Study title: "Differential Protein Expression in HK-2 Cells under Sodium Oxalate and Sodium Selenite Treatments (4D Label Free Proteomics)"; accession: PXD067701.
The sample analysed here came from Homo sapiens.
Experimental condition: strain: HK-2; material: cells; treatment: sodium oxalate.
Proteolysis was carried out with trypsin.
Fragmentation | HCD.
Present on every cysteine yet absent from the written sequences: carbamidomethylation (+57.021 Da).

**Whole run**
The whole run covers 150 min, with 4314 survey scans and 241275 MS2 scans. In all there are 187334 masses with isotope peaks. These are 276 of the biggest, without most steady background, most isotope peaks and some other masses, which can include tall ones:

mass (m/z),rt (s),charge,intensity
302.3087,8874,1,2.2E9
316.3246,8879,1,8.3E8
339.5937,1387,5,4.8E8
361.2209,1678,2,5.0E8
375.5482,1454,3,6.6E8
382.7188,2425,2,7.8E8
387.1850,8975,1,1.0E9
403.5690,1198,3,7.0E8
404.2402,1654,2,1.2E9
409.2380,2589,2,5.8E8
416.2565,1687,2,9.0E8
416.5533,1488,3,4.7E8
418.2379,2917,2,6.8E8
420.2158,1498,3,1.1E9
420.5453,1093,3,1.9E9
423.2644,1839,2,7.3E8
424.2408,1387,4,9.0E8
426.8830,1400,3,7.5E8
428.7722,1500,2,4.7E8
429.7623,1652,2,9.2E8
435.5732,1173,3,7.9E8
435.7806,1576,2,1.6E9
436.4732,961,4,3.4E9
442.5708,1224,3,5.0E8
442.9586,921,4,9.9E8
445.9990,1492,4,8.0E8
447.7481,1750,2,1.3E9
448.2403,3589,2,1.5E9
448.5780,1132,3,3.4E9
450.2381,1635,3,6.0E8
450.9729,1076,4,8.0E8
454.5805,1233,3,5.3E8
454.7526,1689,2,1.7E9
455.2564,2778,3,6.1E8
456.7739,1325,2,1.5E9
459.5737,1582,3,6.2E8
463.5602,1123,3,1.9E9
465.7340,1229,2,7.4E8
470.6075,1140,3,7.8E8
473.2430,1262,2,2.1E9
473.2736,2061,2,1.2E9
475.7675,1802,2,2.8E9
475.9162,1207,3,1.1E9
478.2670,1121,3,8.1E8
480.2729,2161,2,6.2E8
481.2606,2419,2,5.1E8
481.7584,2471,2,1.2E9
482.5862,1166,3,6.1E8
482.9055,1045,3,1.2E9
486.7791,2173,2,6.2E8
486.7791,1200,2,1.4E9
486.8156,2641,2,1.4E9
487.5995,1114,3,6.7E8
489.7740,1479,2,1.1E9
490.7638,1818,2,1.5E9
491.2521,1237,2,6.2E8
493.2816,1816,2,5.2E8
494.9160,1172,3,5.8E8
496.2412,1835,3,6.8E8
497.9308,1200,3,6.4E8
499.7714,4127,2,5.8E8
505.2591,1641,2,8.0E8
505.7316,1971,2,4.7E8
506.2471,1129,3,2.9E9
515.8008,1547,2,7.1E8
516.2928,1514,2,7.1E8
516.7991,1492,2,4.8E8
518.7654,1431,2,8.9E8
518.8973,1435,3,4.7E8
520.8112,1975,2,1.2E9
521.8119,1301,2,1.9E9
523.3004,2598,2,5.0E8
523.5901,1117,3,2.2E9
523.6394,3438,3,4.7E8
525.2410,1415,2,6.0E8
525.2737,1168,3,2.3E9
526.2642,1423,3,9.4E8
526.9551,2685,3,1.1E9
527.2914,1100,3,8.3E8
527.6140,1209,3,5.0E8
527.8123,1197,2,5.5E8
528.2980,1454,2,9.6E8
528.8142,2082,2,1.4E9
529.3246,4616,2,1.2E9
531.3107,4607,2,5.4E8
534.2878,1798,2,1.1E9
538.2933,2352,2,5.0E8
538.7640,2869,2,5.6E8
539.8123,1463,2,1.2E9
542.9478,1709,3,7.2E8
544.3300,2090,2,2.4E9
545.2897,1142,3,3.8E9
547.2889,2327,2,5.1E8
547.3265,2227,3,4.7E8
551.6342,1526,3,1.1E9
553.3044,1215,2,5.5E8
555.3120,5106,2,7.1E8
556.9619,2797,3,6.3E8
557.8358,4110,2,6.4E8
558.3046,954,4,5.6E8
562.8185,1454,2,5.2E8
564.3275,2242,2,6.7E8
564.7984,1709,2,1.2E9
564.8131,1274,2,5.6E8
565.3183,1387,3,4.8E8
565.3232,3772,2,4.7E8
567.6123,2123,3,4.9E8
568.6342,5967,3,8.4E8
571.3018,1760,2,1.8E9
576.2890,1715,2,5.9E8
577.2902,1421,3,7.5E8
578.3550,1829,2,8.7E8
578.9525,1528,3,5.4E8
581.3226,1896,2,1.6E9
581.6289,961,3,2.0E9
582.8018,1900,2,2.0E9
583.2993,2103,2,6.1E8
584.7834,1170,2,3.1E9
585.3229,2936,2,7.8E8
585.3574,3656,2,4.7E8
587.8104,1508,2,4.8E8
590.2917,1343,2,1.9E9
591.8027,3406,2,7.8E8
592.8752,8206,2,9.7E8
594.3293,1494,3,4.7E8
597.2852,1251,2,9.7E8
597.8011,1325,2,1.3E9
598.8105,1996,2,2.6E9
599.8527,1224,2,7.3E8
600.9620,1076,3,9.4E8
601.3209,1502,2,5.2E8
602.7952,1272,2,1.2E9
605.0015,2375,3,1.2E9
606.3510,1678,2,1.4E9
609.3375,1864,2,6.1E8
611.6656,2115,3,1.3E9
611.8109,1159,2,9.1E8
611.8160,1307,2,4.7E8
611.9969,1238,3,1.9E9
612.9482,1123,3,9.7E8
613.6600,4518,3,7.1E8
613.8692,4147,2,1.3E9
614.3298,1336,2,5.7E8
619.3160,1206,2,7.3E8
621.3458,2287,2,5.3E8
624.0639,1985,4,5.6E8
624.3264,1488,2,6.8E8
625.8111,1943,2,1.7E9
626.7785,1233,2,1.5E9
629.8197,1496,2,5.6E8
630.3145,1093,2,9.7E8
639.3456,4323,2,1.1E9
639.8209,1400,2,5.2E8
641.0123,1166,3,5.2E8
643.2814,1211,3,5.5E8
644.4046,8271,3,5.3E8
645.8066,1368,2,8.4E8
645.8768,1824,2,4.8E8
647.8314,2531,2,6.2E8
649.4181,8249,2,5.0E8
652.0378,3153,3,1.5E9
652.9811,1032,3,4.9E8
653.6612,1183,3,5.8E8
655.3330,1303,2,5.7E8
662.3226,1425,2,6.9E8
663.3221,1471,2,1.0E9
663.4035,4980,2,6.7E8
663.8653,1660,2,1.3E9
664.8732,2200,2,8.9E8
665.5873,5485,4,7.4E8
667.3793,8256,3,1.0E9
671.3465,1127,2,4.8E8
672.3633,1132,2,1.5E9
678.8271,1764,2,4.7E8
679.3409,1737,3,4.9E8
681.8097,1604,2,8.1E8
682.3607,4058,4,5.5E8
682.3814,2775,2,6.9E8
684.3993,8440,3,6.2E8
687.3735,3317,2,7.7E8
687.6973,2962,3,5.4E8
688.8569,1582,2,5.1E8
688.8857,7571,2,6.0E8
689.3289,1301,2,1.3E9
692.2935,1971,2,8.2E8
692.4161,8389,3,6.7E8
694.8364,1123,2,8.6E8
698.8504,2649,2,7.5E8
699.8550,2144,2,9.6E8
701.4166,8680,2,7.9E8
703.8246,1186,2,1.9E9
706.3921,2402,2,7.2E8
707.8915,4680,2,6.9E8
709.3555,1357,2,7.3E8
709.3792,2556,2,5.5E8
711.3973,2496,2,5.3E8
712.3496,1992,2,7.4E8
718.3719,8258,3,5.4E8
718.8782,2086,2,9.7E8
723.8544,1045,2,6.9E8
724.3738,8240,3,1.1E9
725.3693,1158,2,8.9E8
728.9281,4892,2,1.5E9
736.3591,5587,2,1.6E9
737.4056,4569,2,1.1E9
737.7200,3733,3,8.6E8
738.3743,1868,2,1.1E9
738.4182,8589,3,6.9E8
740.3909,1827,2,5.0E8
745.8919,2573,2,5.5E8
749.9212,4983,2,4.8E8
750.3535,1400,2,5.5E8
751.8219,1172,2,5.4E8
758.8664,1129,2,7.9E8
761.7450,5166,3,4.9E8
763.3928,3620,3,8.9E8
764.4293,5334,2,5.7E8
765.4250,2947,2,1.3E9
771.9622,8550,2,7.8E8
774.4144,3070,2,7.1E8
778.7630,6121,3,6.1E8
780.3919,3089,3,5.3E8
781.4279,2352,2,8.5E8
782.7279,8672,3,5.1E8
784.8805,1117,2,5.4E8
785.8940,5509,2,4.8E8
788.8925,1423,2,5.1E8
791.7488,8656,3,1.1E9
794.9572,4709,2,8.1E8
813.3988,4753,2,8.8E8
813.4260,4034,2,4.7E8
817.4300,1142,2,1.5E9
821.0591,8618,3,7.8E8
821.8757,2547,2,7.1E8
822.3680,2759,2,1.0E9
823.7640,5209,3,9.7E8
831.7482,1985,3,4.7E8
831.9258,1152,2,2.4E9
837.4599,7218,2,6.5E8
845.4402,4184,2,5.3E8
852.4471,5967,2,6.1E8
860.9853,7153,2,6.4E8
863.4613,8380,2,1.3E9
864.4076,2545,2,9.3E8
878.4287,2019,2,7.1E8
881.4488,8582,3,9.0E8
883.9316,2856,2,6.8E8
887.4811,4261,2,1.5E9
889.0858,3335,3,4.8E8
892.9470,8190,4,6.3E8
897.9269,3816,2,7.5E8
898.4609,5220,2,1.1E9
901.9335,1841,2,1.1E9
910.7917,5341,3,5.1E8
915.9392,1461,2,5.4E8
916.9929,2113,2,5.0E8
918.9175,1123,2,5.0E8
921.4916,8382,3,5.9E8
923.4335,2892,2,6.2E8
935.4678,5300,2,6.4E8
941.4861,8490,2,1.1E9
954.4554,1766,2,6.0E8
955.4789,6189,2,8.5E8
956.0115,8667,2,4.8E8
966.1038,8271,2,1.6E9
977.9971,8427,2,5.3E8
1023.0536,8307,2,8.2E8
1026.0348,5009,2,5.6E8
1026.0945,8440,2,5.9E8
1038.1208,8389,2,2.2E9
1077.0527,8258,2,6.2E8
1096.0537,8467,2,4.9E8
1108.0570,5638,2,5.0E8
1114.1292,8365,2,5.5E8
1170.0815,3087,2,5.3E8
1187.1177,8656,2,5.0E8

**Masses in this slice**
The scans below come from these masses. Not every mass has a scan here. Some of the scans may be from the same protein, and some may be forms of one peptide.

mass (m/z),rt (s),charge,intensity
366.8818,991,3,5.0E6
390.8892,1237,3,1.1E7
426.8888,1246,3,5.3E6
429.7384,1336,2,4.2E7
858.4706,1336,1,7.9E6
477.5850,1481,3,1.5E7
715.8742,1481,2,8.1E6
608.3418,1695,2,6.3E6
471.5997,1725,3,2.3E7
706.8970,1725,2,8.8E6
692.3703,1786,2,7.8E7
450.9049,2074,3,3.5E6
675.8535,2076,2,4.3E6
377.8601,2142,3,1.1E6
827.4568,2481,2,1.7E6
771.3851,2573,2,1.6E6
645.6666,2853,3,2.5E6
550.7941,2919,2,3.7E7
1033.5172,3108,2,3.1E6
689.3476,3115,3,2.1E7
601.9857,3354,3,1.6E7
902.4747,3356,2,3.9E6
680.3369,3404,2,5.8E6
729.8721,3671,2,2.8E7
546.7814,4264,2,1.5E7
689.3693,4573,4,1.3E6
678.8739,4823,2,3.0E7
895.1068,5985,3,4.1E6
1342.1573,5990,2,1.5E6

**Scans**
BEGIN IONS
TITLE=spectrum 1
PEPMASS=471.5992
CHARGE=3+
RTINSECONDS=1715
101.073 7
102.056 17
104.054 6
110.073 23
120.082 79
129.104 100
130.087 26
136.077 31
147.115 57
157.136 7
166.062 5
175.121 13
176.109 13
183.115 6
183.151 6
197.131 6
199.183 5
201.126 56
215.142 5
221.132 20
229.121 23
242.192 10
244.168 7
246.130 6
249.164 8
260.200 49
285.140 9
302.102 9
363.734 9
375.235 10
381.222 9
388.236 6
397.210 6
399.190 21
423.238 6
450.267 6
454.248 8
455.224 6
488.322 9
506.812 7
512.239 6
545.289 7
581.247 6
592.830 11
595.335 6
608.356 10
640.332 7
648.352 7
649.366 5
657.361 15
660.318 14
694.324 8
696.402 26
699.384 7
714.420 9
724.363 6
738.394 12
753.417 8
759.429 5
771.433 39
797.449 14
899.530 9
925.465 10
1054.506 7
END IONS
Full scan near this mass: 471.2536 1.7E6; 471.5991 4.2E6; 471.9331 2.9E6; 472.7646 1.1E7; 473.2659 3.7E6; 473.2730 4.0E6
Proposed sequence: VEGDLKGPEIDIK
Confidence: confident
Competing matches: none found
Explained peaks: 102.06 E immonium | 129.10 y1-H2O | 130.09 y1-NH3 | 147.12 y1 | 201.13 a2 | 229.12 b2 | 260.20 y2 | 302.10 int(EGD) | 397.21 int(GPEI) | 450.27 y8 2+ | 506.81 y9 2+ | 592.83 y11 2+ | 648.35 y12-H2O 2+ | 657.36 y12 2+ | 696.40 y6-H2O | 699.38 b7 | 714.42 y6 | 753.42 y7-H2O | 771.43 y7 | 899.53 y8 | 925.47 b9

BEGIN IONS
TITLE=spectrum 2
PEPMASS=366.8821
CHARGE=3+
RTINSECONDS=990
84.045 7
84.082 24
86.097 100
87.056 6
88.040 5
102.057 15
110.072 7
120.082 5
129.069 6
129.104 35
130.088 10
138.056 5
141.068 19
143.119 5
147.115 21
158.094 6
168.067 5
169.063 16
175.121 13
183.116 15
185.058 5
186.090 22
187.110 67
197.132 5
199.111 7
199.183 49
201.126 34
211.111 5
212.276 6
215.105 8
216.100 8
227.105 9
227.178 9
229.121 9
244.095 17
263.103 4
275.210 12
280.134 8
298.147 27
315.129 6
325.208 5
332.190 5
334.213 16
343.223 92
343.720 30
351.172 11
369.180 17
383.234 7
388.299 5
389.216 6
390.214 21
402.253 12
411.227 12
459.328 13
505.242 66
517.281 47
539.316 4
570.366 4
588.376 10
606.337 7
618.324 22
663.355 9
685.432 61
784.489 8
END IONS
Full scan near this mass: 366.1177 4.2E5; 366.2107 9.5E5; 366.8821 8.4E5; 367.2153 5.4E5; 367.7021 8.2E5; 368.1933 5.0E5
Proposed sequence: DLQGPEAKIK
Confidence: confident
Competing matches: none found
Explained peaks: 84.05 E-H2O immonium | 84.08 K-NH3 immonium | 86.10 L/I immonium | 88.04 a1 | 102.06 E immonium | 129.10 y1-H2O | 130.09 y1-NH3 | 147.12 y1 | 201.13 a2 | 211.11 b2-H2O | 229.12 b2 | 334.21 y6-H2O 2+ | 343.22 y6 2+ | 388.30 y3 | 459.33 y4 | 570.37 y5-H2O | 588.38 y5 | 685.43 y6

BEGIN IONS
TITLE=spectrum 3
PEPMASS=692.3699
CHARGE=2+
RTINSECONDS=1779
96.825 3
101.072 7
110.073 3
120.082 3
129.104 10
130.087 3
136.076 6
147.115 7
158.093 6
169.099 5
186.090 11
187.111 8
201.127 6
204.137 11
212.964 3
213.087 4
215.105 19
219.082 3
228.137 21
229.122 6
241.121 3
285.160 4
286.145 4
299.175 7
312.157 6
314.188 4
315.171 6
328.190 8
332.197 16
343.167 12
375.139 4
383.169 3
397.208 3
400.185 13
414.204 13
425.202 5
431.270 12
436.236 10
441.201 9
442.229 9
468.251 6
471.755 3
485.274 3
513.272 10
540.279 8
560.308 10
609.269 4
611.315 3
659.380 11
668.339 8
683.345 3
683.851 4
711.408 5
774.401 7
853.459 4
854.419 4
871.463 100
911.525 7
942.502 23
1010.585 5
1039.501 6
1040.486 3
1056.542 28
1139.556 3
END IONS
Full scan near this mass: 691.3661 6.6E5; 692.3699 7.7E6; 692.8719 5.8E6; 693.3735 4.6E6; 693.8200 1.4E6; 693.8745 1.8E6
Proposed sequence: VDINAPDVEVQGK
Confidence: confident
Competing matches: none found
Explained peaks: 101.07 Q immonium | 129.10 y1-H2O | 130.09 y1-NH3 | 147.12 y1 | 158.09 int(NA-CO) | 169.10 int(AP) | 186.09 int(NA) | 187.11 a2 | 201.13 int(DI-CO) | 204.14 y2 | 213.09 int(PD) | 215.11 b2 | 228.14 int(IN) | 229.12 int(DI) | 285.16 int(VQG) | 299.18 int(INA) | 312.16 int(PDV) | 314.19 y3-H2O | 315.17 y3-NH3 | 328.19 b3 | 332.20 y3 | 343.17 int(DIN) | 414.20 int(DINA) | 431.27 y4 | 436.24 y8 2+ | 441.20 int(PDVE) | 442.23 b4 | 471.76 y9 2+ | 485.27 a5 | 513.27 b5 | 560.31 y5 | 659.38 y6 | 683.85 p-NH3 2+ | 774.40 y7 | 853.46 y8-H2O | 871.46 y8 | 942.50 y9 | 1056.54 y10

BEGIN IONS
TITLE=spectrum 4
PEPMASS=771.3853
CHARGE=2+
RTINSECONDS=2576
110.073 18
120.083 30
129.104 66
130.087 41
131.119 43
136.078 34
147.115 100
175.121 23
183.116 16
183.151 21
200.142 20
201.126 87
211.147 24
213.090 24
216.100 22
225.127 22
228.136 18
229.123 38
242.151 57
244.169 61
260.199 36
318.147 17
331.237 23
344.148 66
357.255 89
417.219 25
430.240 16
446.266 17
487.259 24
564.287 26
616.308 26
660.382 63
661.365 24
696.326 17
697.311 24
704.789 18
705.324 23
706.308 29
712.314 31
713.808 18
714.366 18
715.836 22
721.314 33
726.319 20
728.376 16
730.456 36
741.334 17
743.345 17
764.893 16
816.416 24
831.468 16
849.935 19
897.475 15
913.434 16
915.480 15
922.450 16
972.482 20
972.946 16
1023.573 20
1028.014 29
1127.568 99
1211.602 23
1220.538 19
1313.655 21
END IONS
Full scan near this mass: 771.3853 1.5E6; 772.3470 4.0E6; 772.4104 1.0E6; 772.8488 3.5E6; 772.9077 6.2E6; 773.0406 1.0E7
Proposed sequence: DIDAPDVSIEGPDAK
Confidence: confident
Competing matches: none found
Explained peaks: 129.10 y1-H2O | 130.09 y1-NH3 | 147.12 y1 | 200.14 y2-H2O | 201.13 a2 | 229.12 b2 | 344.15 b3 | 430.24 y4 | 487.26 y5 | 564.29 y11 2+ | 616.31 y6 | 816.42 y8 | 897.48 y9-H2O | 915.48 y9 | 1127.57 y11 | 1313.66 y13

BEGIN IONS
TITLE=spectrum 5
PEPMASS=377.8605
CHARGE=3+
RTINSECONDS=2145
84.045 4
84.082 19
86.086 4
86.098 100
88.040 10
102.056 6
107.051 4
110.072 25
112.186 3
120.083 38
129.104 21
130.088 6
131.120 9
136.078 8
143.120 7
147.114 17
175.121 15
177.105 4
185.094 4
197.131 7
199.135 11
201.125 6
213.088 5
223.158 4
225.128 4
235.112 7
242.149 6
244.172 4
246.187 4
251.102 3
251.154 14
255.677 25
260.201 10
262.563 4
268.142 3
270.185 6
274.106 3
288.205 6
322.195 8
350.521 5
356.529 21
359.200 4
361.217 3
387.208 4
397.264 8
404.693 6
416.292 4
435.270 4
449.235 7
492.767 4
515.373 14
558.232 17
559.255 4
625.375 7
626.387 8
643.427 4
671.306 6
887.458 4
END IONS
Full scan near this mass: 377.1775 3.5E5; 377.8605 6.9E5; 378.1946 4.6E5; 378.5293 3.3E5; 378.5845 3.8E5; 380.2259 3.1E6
Proposed sequence: M[Oxidation]PDFDLHLK
Confidence: confident
Competing matches: none found
Explained peaks: 84.08 K-NH3 immonium | 86.10 L/I immonium | 88.04 D immonium | 110.07 H immonium | 120.08 F immonium | 129.10 y1-H2O | 130.09 y1-NH3 | 147.11 y1 | 185.09 int(PD-CO) | 199.14 y3 2+ | 213.09 int(PD) | 223.16 int(LH-CO) | 251.15 int(LH) | 255.68 y4 2+ | 260.20 y2 | 356.53 p-CH4SO 3+ | 397.26 y3 | 492.77 y8 2+ | 625.38 y5

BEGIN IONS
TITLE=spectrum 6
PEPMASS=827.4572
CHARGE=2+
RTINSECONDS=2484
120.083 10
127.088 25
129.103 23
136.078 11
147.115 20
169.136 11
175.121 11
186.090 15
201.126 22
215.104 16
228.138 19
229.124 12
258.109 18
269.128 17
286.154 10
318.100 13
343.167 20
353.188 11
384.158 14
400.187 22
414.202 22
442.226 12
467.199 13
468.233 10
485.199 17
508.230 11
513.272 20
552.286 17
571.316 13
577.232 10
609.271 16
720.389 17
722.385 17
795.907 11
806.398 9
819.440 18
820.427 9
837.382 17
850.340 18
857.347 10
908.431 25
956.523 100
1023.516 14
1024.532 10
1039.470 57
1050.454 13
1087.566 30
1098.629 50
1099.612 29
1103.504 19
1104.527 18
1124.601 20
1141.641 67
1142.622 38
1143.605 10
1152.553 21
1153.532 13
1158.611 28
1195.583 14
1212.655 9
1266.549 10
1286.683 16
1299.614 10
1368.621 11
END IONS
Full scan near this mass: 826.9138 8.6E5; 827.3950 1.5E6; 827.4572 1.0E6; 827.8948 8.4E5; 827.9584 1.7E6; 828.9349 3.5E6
Proposed sequence: VDINAPDVEVQGK[Carbamyl]VK
Confidence: unlikely
Competing matches: none found
Explained peaks: 129.10 y1-H2O | 147.12 y1 | 215.10 b2 | 442.23 b4 | 513.27 b5 | 571.32 y10 2+ | 720.39 y13 2+ | 806.40 b8-H2O | 1124.60 y10-NH3 | 1141.64 y10 | 1212.66 y11

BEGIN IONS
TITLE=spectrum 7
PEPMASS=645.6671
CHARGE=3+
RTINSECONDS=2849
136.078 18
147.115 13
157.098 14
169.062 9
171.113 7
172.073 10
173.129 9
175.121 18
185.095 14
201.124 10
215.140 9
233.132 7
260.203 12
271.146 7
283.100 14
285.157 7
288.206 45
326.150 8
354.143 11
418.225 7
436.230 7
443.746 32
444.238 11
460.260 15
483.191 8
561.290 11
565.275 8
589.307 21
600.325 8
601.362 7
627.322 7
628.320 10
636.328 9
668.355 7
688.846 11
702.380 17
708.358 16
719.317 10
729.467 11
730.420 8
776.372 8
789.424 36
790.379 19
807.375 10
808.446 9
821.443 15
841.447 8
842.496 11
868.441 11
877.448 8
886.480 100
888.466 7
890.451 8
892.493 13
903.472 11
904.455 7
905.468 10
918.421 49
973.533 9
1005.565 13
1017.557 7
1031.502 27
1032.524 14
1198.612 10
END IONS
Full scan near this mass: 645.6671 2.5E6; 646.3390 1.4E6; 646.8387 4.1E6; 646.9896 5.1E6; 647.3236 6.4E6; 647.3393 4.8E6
Proposed sequence: EGGGAEVHAQLPSLEGDLR
Confidence: probable
Competing matches: none found
Explained peaks: 157.10 int(PS-CO) | 169.06 b2-H2O | 172.07 int(GGG) | 173.13 int(SL-CO) | 175.12 y1 | 185.10 int(PS) | 201.12 int(SL) | 283.10 b4-H2O | 288.21 y2 | 354.14 b5-H2O | 443.75 y8 2+ | 460.26 y4 | 483.19 b6-H2O | 565.28 b12-NH3 2+ | 589.31 y5 | 668.36 y12 2+ | 702.38 y6 | 719.32 b8-H2O | 789.42 y7 | 868.44 y8-H2O | 886.48 y8 | 903.47 y18 2+ | 918.42 b10-H2O | 1031.50 b11-H2O

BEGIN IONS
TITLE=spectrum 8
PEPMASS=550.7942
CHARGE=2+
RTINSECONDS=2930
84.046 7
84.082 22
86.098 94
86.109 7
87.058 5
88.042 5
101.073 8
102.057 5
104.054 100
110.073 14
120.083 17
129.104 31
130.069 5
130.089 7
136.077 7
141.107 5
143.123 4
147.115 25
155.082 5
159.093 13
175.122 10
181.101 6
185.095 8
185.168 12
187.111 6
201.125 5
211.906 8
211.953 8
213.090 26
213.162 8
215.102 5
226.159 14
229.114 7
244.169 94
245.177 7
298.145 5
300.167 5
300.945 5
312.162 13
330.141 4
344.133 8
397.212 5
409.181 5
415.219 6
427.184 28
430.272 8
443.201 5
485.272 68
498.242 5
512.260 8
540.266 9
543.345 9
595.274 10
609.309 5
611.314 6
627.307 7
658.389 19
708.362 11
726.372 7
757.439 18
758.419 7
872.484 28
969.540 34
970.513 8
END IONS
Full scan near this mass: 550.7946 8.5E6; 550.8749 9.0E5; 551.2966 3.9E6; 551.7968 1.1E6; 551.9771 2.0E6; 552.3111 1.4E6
Proposed sequence: MPDVDISVPK
Confidence: confident
Competing matches: none found
Explained peaks: 84.08 K-NH3 immonium | 86.10 L/I immonium | 88.04 D immonium | 104.05 M immonium | 129.10 y1-H2O | 130.09 y1-NH3 | 147.12 y1 | 185.10 int(PD-CO) | 187.11 int(SV) | 201.13 int(IS) | 213.09 int(PD) | 226.16 y2-H2O | 244.17 y2 | 312.16 int(PDV) | 344.13 b3 | 430.27 y4 | 443.20 b4 | 485.27 y9 2+ | 627.31 int(PDVDIS) | 658.39 y6 | 872.48 y8 | 969.54 y9

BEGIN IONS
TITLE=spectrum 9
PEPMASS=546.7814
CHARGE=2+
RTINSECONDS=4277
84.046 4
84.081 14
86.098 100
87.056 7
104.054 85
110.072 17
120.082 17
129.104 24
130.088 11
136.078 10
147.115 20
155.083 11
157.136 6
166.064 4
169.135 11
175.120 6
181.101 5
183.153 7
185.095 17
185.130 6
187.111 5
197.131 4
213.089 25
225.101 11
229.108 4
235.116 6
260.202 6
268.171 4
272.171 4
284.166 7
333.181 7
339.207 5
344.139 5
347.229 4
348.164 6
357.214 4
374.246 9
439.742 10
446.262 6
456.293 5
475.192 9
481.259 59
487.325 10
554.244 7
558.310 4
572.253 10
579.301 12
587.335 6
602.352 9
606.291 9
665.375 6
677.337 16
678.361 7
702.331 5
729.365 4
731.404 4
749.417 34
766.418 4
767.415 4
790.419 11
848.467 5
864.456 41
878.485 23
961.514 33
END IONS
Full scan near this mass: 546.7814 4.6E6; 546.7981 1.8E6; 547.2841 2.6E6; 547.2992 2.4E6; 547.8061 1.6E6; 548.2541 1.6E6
Proposed sequence: MPDFDLNLK
Confidence: confident
Competing matches: none found
Explained peaks: 84.08 K-NH3 immonium | 86.10 L/I immonium | 87.06 N immonium | 104.05 M immonium | 120.08 F immonium | 129.10 y1-H2O | 130.09 y1-NH3 | 147.12 y1 | 185.10 int(PD-CO) | 213.09 int(PD) | 260.20 y2 | 357.21 y3-NH3 | 374.25 y3 | 481.26 y8 2+ | 487.33 y4 | 602.35 y5 | 731.40 y6-H2O | 749.42 y6 | 864.46 y7 | 961.51 y8

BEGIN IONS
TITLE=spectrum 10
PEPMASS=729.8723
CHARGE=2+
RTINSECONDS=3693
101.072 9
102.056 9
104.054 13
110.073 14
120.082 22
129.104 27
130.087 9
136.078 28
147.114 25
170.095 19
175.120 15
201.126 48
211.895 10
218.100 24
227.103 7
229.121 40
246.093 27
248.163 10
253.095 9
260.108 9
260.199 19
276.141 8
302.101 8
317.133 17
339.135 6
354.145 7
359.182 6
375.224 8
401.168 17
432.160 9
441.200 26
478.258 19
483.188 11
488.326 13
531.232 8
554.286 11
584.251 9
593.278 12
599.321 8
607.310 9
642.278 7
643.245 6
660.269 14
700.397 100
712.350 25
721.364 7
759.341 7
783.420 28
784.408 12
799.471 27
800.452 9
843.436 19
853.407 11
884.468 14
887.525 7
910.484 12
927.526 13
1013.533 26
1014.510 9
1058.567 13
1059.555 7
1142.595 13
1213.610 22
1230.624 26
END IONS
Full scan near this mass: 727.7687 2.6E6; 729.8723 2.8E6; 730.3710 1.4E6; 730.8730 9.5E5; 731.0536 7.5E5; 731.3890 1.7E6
Proposed sequence: VEGDMQVPDLDIK
Confidence: confident
Competing matches: none found
Explained peaks: 101.07 Q immonium | 102.06 E immonium | 104.05 M immonium | 129.10 y1-H2O | 130.09 y1-NH3 | 147.11 y1 | 201.13 a2 | 229.12 b2 | 260.20 y2 | 302.10 int(EGD) | 375.22 y3 | 401.17 b4 | 432.16 int(GDMQ) | 441.20 int(PDLD) | 554.29 int(PDLDI) | 643.25 b6-NH3 | 660.27 b6 | 700.40 y6 | 721.36 p-NH3 2+ | 759.34 b7 | 799.47 y7 | 910.48 y8-NH3 | 927.53 y8 | 1058.57 y9 | 1213.61 y11-NH3 | 1230.62 y11

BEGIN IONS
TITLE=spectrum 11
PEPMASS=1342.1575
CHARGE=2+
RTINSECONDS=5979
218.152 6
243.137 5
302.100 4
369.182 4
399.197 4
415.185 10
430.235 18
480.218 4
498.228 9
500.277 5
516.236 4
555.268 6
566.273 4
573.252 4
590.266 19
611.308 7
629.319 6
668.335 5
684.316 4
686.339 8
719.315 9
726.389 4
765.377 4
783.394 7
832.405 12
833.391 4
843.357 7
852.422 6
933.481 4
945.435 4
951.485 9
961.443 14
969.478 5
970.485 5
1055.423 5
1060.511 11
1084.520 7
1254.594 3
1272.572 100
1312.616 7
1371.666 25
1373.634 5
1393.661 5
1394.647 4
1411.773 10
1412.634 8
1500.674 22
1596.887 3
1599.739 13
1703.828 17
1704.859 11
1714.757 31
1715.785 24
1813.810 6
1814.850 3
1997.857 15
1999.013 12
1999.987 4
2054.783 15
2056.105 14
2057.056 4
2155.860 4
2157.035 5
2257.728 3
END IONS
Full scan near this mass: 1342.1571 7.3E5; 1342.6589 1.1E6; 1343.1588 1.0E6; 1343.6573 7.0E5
Proposed sequence: LEGDLTGPSVDVEVPDVELECPDAK
Confidence: probable
Competing matches: none found
Explained peaks: 218.15 y2 | 243.14 b2 | 302.10 int(EGD) | 415.19 b4 | 430.24 y4 | 590.27 y5 | 611.31 b6-H2O | 629.32 b6 | 668.34 b7-H2O | 686.34 b7 | 719.32 y6 | 765.38 b8-H2O | 783.39 b8 | 832.41 y7 | 852.42 b9-H2O | 951.49 b10-H2O | 961.44 y8 | 969.48 b10 | 970.49 b10 M+1 | 1060.51 y9 | 1084.52 b11 | 1254.59 y11-H2O | 1272.57 y11 | 1312.62 b13 | 1371.67 y12 | 1393.66 b14-H2O | 1500.67 y13 | 1599.74 y14 | 1704.86 b17-H2O | 1714.76 y15

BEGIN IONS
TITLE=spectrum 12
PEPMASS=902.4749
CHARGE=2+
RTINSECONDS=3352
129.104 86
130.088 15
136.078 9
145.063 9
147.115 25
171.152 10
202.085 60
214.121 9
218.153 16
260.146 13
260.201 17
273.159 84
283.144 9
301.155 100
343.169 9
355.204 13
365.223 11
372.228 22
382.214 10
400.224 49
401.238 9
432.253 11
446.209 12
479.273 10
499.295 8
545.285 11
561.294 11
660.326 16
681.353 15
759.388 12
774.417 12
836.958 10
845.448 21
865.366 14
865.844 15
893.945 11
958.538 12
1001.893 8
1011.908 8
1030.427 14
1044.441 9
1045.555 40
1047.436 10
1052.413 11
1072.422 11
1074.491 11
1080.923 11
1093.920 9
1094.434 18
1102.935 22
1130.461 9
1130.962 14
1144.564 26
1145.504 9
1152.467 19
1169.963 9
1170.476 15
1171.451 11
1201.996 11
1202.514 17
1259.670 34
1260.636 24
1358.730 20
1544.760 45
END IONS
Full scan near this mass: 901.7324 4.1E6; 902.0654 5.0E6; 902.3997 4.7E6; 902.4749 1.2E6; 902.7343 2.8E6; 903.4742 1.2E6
Proposed sequence: MKGEVDVSLANVEGDLK
Confidence: confident
Competing matches: none found
Explained peaks: 129.10 y1-H2O | 130.09 y1-NH3 | 147.12 y1 | 260.15 b2 | 260.20 y2 | 432.25 y4 | 446.21 b4 | 545.29 b5 | 561.29 y5 | 759.39 b7 | 774.42 y7 | 836.96 y16 2+ | 845.45 y8 | 893.95 p-NH3 2+ | 958.54 y9 | 1045.56 y10 | 1144.56 b11 | 1259.67 y12 | 1358.73 y13 | 1544.76 y15

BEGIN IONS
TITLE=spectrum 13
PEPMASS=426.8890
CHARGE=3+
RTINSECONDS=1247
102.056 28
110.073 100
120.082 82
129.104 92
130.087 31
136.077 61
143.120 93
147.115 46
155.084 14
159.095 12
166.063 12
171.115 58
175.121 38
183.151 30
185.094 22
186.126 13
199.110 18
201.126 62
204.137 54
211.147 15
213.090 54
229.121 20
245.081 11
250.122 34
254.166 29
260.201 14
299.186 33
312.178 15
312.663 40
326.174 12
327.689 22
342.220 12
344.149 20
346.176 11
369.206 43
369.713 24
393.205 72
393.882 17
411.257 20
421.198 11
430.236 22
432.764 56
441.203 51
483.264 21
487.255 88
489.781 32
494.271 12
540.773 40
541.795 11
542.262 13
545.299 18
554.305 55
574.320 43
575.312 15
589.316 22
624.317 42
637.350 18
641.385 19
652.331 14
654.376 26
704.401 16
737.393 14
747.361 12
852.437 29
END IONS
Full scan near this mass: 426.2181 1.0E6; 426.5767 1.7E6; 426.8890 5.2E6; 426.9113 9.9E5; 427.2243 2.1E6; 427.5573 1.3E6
Proposed sequence: TPDIDIHGPEGK
Confidence: confident
Competing matches: none found
Explained peaks: 102.06 E immonium | 110.07 H immonium | 129.10 y1-H2O | 130.09 y1-NH3 | 147.12 y1 | 171.12 a2 | 186.13 y2-H2O | 199.11 b2 | 204.14 y2 | 312.66 y6 2+ | 326.17 int(PDI) | 344.15 int(DID) | 369.21 y7 2+ | 393.21 y11 3+ | 430.24 y4 | 441.20 int(PDID) | 483.26 y9 2+ | 487.26 y5 | 540.77 y10 2+ | 624.32 y6 | 737.39 y7 | 852.44 y8

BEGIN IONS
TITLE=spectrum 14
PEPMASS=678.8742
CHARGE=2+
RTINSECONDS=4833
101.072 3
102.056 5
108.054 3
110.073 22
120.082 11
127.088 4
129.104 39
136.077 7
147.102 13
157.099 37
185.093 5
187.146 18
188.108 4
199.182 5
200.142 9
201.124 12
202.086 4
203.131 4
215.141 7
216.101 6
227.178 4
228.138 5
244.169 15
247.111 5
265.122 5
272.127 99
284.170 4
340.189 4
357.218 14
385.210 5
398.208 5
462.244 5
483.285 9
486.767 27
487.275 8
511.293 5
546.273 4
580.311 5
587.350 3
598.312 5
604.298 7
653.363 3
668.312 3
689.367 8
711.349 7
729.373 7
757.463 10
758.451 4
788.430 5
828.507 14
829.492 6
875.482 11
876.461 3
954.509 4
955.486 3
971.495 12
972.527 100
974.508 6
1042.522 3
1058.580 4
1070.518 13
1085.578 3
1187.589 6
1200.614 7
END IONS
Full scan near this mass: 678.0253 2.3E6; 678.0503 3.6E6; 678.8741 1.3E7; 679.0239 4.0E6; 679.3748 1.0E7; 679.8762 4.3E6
Proposed sequence: GVDLPSVNLSMPK
Confidence: confident
Competing matches: none found
Explained peaks: 129.10 a2 | 157.10 b2 | 185.09 int(PS) | 200.14 int(NL-CO) | 201.12 int(LS) | 228.14 int(NL) | 244.17 y2 | 272.13 b3 | 357.22 a4 | 385.21 b4 | 398.21 int(PSVN) | 462.24 y4 | 486.77 y9 2+ | 511.29 int(PSVNL) | 689.37 y6 | 788.43 y7 | 875.48 y8 | 954.51 y9-H2O | 955.49 y9-NH3 | 972.53 y9 | 1200.61 y11

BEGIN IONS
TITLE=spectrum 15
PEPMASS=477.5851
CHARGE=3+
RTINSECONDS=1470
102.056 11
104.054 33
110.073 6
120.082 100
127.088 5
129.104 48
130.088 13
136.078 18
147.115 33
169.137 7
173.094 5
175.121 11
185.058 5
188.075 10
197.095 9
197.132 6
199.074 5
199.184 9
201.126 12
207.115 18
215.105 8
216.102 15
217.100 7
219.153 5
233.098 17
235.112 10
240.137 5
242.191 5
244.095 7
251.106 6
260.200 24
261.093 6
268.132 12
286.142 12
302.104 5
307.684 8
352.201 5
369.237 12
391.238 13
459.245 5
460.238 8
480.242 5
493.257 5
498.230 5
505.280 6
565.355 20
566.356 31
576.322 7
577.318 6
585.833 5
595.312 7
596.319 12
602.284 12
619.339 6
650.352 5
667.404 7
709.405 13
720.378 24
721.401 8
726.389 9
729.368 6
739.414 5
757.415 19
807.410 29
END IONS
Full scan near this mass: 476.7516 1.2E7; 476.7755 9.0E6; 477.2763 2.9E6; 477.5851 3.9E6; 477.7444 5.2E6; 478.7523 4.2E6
Proposed sequence: MEGDLKGPEVDIK
Confidence: probable
Competing matches: none found
Explained peaks: 102.06 E immonium | 104.05 M immonium | 129.10 y1-H2O | 130.09 y1-NH3 | 147.12 y1 | 233.10 a2 | 242.19 y2-H2O | 260.20 y2 | 261.09 b2 | 577.32 y11-NH3 2+ | 585.83 y11 2+ | 650.35 y12 2+ | 739.41 y7-H2O | 757.42 y7

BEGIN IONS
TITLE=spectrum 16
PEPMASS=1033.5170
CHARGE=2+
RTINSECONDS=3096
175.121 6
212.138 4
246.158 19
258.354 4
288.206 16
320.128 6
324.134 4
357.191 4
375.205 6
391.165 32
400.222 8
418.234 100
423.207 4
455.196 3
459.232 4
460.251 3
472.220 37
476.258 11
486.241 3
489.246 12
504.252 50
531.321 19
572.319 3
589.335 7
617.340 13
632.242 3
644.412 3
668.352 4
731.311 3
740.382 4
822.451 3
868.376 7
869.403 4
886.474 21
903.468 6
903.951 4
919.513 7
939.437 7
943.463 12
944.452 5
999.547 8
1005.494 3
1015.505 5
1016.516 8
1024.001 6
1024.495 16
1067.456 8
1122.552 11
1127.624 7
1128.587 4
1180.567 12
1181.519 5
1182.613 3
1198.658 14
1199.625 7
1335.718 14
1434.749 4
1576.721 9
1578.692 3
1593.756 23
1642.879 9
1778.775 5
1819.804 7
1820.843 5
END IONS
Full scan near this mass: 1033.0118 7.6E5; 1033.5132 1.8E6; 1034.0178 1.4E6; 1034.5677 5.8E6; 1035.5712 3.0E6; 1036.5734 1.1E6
Compared with scan 7, this peptide measures about 131.04 Da heavier. The peaks in common include scan 7's y1, y2, y4, y8, y12 2+ and y18 2+.
Proposed sequence: MEGGGAEVHAQLPSLEGDLR
Confidence: confident
Competing matches: none found
Explained peaks: 175.12 y1 | 288.21 y2 | 460.25 y4 | 632.24 b7 | 668.35 y12 2+ | 731.31 b8 | 868.38 b9 | 886.47 y8 | 903.47 y18 2+ | 999.55 y9 | 1024.50 p-H2O 2+ | 1067.46 b11 | 1127.62 y10 | 1180.57 b12 | 1198.66 y11 | 1335.72 y12 | 1434.75 y13 | 1778.78 b18
Likely also present: RAEDGSVIDYELIDQDAR, 2+, precursor 1033.01. Ions: 246.16 y2 | 357.19 b3 | 472.22 b4 | 489.25 y4 | 943.46 b9 | 1122.55 y9

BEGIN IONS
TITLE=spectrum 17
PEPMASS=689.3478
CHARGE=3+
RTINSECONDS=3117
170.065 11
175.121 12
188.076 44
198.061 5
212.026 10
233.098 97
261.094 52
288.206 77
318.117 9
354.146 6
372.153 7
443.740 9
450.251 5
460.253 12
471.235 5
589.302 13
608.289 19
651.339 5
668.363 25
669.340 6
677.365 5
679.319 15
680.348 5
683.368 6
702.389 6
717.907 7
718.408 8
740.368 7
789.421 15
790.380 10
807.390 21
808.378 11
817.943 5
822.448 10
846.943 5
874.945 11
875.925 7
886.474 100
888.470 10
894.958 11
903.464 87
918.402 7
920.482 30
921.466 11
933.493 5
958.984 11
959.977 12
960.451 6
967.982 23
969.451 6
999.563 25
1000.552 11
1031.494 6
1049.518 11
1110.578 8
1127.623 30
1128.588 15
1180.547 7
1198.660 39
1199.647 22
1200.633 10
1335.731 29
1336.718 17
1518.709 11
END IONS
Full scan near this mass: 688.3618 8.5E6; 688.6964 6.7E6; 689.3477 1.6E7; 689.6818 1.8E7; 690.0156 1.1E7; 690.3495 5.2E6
Same neutral mass as scan 16, in a different charge state and at about the same time. Shared peaks include scan 16's y4, y8, y9, y10, y11, y12, y12 2+ and y18 2+.
Proposed sequence: MEGGGAEVHAQLPSLEGDLR
Confidence: confident
Competing matches: none found
Explained peaks: 175.12 y1 | 233.10 a2 | 261.09 b2 | 288.21 y2 | 318.12 b3 | 443.74 y8 2+ | 450.25 int(HAQL) | 460.25 y4 | 589.30 y5 | 668.36 y12 2+ | 702.39 y6 | 717.91 y13 2+ | 718.41 y13 2+ M+1 | 789.42 y7 | 817.94 y15 2+ | 874.95 y17 2+ | 886.47 y8 | 894.96 y18-NH3 2+ | 903.46 y18 2+ | 958.98 y19-H2O 2+ | 967.98 y19 2+ | 999.56 y9 | 1110.58 y10-NH3 | 1127.62 y10 | 1180.55 b12 | 1198.66 y11 | 1335.73 y12

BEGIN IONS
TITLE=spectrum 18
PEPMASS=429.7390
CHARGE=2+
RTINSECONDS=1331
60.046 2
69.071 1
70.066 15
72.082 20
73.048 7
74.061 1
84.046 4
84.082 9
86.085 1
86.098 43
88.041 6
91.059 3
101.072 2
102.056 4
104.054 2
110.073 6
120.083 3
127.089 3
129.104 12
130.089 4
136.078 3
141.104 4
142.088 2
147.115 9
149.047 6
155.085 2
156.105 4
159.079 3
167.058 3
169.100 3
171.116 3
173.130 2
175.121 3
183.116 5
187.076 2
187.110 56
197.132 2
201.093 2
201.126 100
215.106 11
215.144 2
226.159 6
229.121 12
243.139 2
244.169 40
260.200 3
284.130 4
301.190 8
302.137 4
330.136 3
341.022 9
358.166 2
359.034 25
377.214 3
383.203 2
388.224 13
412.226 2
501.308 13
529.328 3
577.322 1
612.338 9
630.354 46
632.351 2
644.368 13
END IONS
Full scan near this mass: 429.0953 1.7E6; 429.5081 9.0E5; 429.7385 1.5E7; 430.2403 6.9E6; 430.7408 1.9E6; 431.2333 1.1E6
Proposed sequence: DIEISGPK
Confidence: confident
Competing matches: none found
Explained peaks: 60.05 S immonium | 70.07 P immonium | 84.05 E-H2O immonium | 84.08 K-NH3 immonium | 86.10 L/I immonium | 88.04 a1 | 102.06 E immonium | 127.09 int(GP-CO) | 129.10 y1-H2O | 130.09 y1-NH3 | 147.12 y1 | 155.09 int(GP) | 201.13 a2 | 215.14 int(IE-CO) | 226.16 y2-H2O | 229.12 b2 | 243.14 int(IE) | 244.17 y2 | 301.19 y3 | 358.17 b3 | 388.22 y4 | 501.31 y5 | 612.34 y6-H2O | 630.35 y6

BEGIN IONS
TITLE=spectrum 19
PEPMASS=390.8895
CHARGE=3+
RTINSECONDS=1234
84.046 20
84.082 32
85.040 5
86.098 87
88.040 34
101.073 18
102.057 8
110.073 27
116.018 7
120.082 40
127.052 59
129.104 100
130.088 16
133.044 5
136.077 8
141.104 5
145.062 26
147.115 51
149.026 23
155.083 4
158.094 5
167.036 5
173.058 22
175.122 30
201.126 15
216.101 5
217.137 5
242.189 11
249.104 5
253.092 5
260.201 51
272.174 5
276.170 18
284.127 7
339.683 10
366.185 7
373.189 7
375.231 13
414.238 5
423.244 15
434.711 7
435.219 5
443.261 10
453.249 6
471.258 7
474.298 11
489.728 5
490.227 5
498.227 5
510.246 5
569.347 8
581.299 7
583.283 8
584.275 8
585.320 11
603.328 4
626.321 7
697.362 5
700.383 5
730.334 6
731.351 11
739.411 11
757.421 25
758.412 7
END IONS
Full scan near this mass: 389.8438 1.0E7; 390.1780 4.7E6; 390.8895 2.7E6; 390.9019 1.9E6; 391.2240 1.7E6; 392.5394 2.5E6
Proposed sequence: GDLKGPEVDIK
Confidence: possible
Competing matches: GDLKGPEVDLK (possible)
Explained peaks (top candidate): 84.05 E-H2O immonium | 84.08 K-NH3 immonium | 86.10 L/I immonium | 88.04 D immonium | 102.06 E immonium | 129.10 y1-H2O | 130.09 y1-NH3 | 145.06 a2 | 147.12 y1 | 173.06 b2 | 242.19 y2-H2O | 260.20 y2 | 284.13 int(GPE) | 375.23 y3 | 414.24 b4 | 443.26 y8 2+ | 453.25 b5-H2O | 471.26 b5 | 474.30 y4 | 585.32 y5-H2O | 697.36 b7 | 700.38 y6 | 739.41 y7-H2O | 757.42 y7

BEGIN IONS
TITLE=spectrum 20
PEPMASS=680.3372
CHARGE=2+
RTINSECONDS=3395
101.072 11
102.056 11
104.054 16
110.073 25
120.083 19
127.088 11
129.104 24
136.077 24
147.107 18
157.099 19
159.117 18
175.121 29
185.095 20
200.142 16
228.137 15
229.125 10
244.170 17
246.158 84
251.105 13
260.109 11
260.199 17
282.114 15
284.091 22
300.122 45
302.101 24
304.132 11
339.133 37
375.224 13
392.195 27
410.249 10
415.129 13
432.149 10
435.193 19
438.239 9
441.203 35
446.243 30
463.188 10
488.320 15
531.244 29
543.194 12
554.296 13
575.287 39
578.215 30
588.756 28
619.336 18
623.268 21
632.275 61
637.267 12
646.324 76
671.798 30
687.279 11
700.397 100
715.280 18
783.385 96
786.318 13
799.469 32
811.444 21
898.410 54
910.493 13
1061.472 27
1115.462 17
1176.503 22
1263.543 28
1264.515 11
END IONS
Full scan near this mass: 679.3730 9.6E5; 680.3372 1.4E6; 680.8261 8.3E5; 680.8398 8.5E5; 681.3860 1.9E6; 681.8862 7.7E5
Compared with scan 10, this peptide measures about 99.07 Da lighter. Shared peaks include scan 10's y2, y3, y6 and y7. Moved by the same mass: scan 10's b4 to 302.10 (b3 here).
Proposed sequence: EGDMQVPDLDIK
Confidence: probable
Competing matches: none found
Explained peaks: 101.07 Q immonium | 102.06 a1 | 104.05 M immonium | 129.10 y1-H2O | 260.20 y2 | 284.09 b3-H2O | 302.10 b3 | 375.22 y3 | 415.13 b4-H2O | 488.32 y4 | 543.19 b5-H2O | 700.40 y6 | 799.47 y7 | 910.49 y8-NH3

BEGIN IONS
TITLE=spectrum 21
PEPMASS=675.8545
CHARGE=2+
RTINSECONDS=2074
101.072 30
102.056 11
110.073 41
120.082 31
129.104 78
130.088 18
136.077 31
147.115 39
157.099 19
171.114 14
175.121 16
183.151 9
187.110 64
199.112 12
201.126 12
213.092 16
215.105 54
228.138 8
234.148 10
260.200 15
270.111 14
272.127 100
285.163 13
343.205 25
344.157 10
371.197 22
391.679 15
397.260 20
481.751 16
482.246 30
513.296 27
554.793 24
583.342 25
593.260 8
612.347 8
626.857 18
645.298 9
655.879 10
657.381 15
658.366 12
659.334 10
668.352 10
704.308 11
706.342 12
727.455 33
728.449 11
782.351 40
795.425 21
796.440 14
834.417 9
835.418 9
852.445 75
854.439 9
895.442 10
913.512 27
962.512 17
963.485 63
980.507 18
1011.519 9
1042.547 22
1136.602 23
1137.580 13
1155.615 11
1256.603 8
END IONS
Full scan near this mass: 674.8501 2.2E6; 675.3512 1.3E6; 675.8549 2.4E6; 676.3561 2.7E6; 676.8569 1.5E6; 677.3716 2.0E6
Proposed sequence: DVGVQGPDWHLK
Confidence: confident
Competing matches: none found
Explained peaks: 101.07 Q immonium | 110.07 H immonium | 129.10 y1-H2O | 130.09 y1-NH3 | 147.12 y1 | 157.10 int(VG) | 187.11 a2 | 215.11 b2 | 228.14 int(VQ) | 260.20 y2 | 270.11 int(GPD) | 272.13 b3 | 371.20 b4 | 397.26 y3 | 481.75 y8-H2O 2+ | 482.25 y8-NH3 2+ | 583.34 y4 | 795.43 y6 | 835.42 y7-NH3 | 852.45 y7 | 963.49 y8-NH3 | 980.51 y8 | 1136.60 y10

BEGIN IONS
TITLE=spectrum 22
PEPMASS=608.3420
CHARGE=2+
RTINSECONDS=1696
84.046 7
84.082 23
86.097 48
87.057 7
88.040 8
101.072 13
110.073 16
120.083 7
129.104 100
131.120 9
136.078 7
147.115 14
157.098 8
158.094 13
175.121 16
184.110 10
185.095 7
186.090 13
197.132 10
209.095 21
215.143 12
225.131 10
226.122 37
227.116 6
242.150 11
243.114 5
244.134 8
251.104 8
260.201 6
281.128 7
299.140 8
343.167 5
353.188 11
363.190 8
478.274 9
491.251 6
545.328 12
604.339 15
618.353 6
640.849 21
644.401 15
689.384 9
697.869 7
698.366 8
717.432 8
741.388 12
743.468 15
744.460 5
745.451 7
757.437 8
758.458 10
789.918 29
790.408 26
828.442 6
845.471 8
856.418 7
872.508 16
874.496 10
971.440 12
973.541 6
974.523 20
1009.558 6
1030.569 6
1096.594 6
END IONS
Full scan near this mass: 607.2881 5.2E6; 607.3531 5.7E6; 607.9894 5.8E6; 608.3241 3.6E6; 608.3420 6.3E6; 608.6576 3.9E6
Proposed sequence: LQGDLAVSGDIK
Confidence: likely
Competing matches: NAGVEGSLIVEK (unlikely)
Explained peaks (top candidate): 84.05 Q-NH3 immonium | 84.08 K-NH3 immonium | 86.10 L/I immonium | 88.04 D immonium | 101.07 Q immonium | 129.10 y1-H2O | 147.12 y1 | 242.15 b2 | 260.20 y2 | 618.35 y6 | 689.38 y7 | 974.52 y10

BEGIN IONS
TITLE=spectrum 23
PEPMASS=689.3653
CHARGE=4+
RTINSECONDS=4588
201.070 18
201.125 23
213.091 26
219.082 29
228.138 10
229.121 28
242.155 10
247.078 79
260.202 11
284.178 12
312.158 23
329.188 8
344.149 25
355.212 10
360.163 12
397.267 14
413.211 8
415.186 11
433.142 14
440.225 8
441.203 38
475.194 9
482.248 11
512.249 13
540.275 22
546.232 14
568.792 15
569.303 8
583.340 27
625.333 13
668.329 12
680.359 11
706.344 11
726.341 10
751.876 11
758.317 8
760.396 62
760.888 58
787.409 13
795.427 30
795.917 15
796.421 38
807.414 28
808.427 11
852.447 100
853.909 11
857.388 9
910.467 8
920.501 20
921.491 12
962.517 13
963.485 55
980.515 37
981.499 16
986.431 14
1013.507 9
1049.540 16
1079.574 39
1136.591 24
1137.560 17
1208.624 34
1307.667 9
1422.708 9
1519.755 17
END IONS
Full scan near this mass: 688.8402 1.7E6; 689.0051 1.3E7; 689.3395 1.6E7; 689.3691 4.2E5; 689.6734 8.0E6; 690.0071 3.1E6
Against scan 21, the neutral mass is about 1403.74 Da heavier. Recurring here: that scan's y2, y4, y6, y7 and y10.
Proposed sequence: VDIRGPQVDIDVPDVGVQGPDWHLK
Confidence: probable
Competing matches: none found
Explained peaks: 260.20 y2 | 312.16 int(DVP) | 344.15 int(DID) | 482.25 b9-NH3 2+ | 540.28 y9 2+ | 568.79 y10 2+ | 583.34 y4 | 668.33 int(PQVDID) | 680.36 y5-H2O | 751.88 b14-NH3 2+ | 760.40 b14 2+ | 795.43 y6 | 852.45 y7 | 962.52 b9-H2O | 963.49 b9-NH3 | 980.52 b9 | 1079.57 y9 | 1136.59 y10 | 1208.62 b11 | 1519.76 b14

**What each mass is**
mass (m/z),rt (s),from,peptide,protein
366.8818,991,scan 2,DLQGPEAKIK,AHNAK
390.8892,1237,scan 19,GDLKGPEVDIK (I or L uncertain),AHNAK
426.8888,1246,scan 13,TPDIDIHGPEGK,AHNAK
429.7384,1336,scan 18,DIEISGPK,AHNAK
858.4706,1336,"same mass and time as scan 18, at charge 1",DIEISGPK,AHNAK
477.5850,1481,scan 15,MEGDLKGPEVDIK,AHNAK
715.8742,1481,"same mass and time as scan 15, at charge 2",MEGDLKGPEVDIK,AHNAK
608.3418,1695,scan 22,LQGDLAVSGDIK (uncertain),"AHNAK, if the peptide is right"
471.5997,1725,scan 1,VEGDLKGPEIDIK,AHNAK
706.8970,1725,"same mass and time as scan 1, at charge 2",VEGDLKGPEIDIK,AHNAK
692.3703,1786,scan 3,VDINAPDVEVQGK,AHNAK
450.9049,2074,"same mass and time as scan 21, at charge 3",DVGVQGPDWHLK,AHNAK
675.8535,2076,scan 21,DVGVQGPDWHLK,AHNAK
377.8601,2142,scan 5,M[Oxidation]PDFDLHLK,AHNAK
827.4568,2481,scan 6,VDINAPDVEVQGK[Carbamyl]VK (only a guess),"AHNAK, if the peptide is right"
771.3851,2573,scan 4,DIDAPDVSIEGPDAK,AHNAK
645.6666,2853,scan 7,EGGGAEVHAQLPSLEGDLR,AHNAK
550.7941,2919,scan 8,MPDVDISVPK,AHNAK
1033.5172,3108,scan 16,MEGGGAEVHAQLPSLEGDLR,AHNAK
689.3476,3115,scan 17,MEGGGAEVHAQLPSLEGDLR,AHNAK
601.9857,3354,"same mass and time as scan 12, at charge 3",MKGEVDVSLANVEGDLK,AHNAK
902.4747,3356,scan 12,MKGEVDVSLANVEGDLK,AHNAK
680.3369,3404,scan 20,EGDMQVPDLDIK,AHNAK
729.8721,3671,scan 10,VEGDMQVPDLDIK,AHNAK
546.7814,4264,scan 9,MPDFDLNLK,AHNAK
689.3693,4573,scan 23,VDIRGPQVDIDVPDVGVQGPDWHLK,AHNAK
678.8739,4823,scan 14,GVDLPSVNLSMPK,AHNAK
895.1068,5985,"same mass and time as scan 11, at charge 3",LEGDLTGPSVDVEVPDVELECPDAK,AHNAK
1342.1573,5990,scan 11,LEGDLTGPSVDVEVPDVELECPDAK,AHNAK

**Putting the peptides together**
- Scans 1, 2, 3, 4, 5, 7, 8, 9, 10, 11, 12, 13, 14, 15, 16, 17, 18, 19, 20, 21 and 23: 20 peptides of Neuroblast differentiation-associated protein AHNAK (AHNAK, Q09666). These scans cover residues 2142-2166, 2581-2589, 2606-2616, 2626-2637, 2997-3021, 3233-3249, 3385-3397, 3673-3681, 3770-3782, 3898-3910, 4100-4111, 4344-4351, 4353-4367, 4410-4422, 5145-5154, 5223-5232, 5248-5267 and 5284-5296 of its 5890 residues. Scans 6 and 22 may belong here too.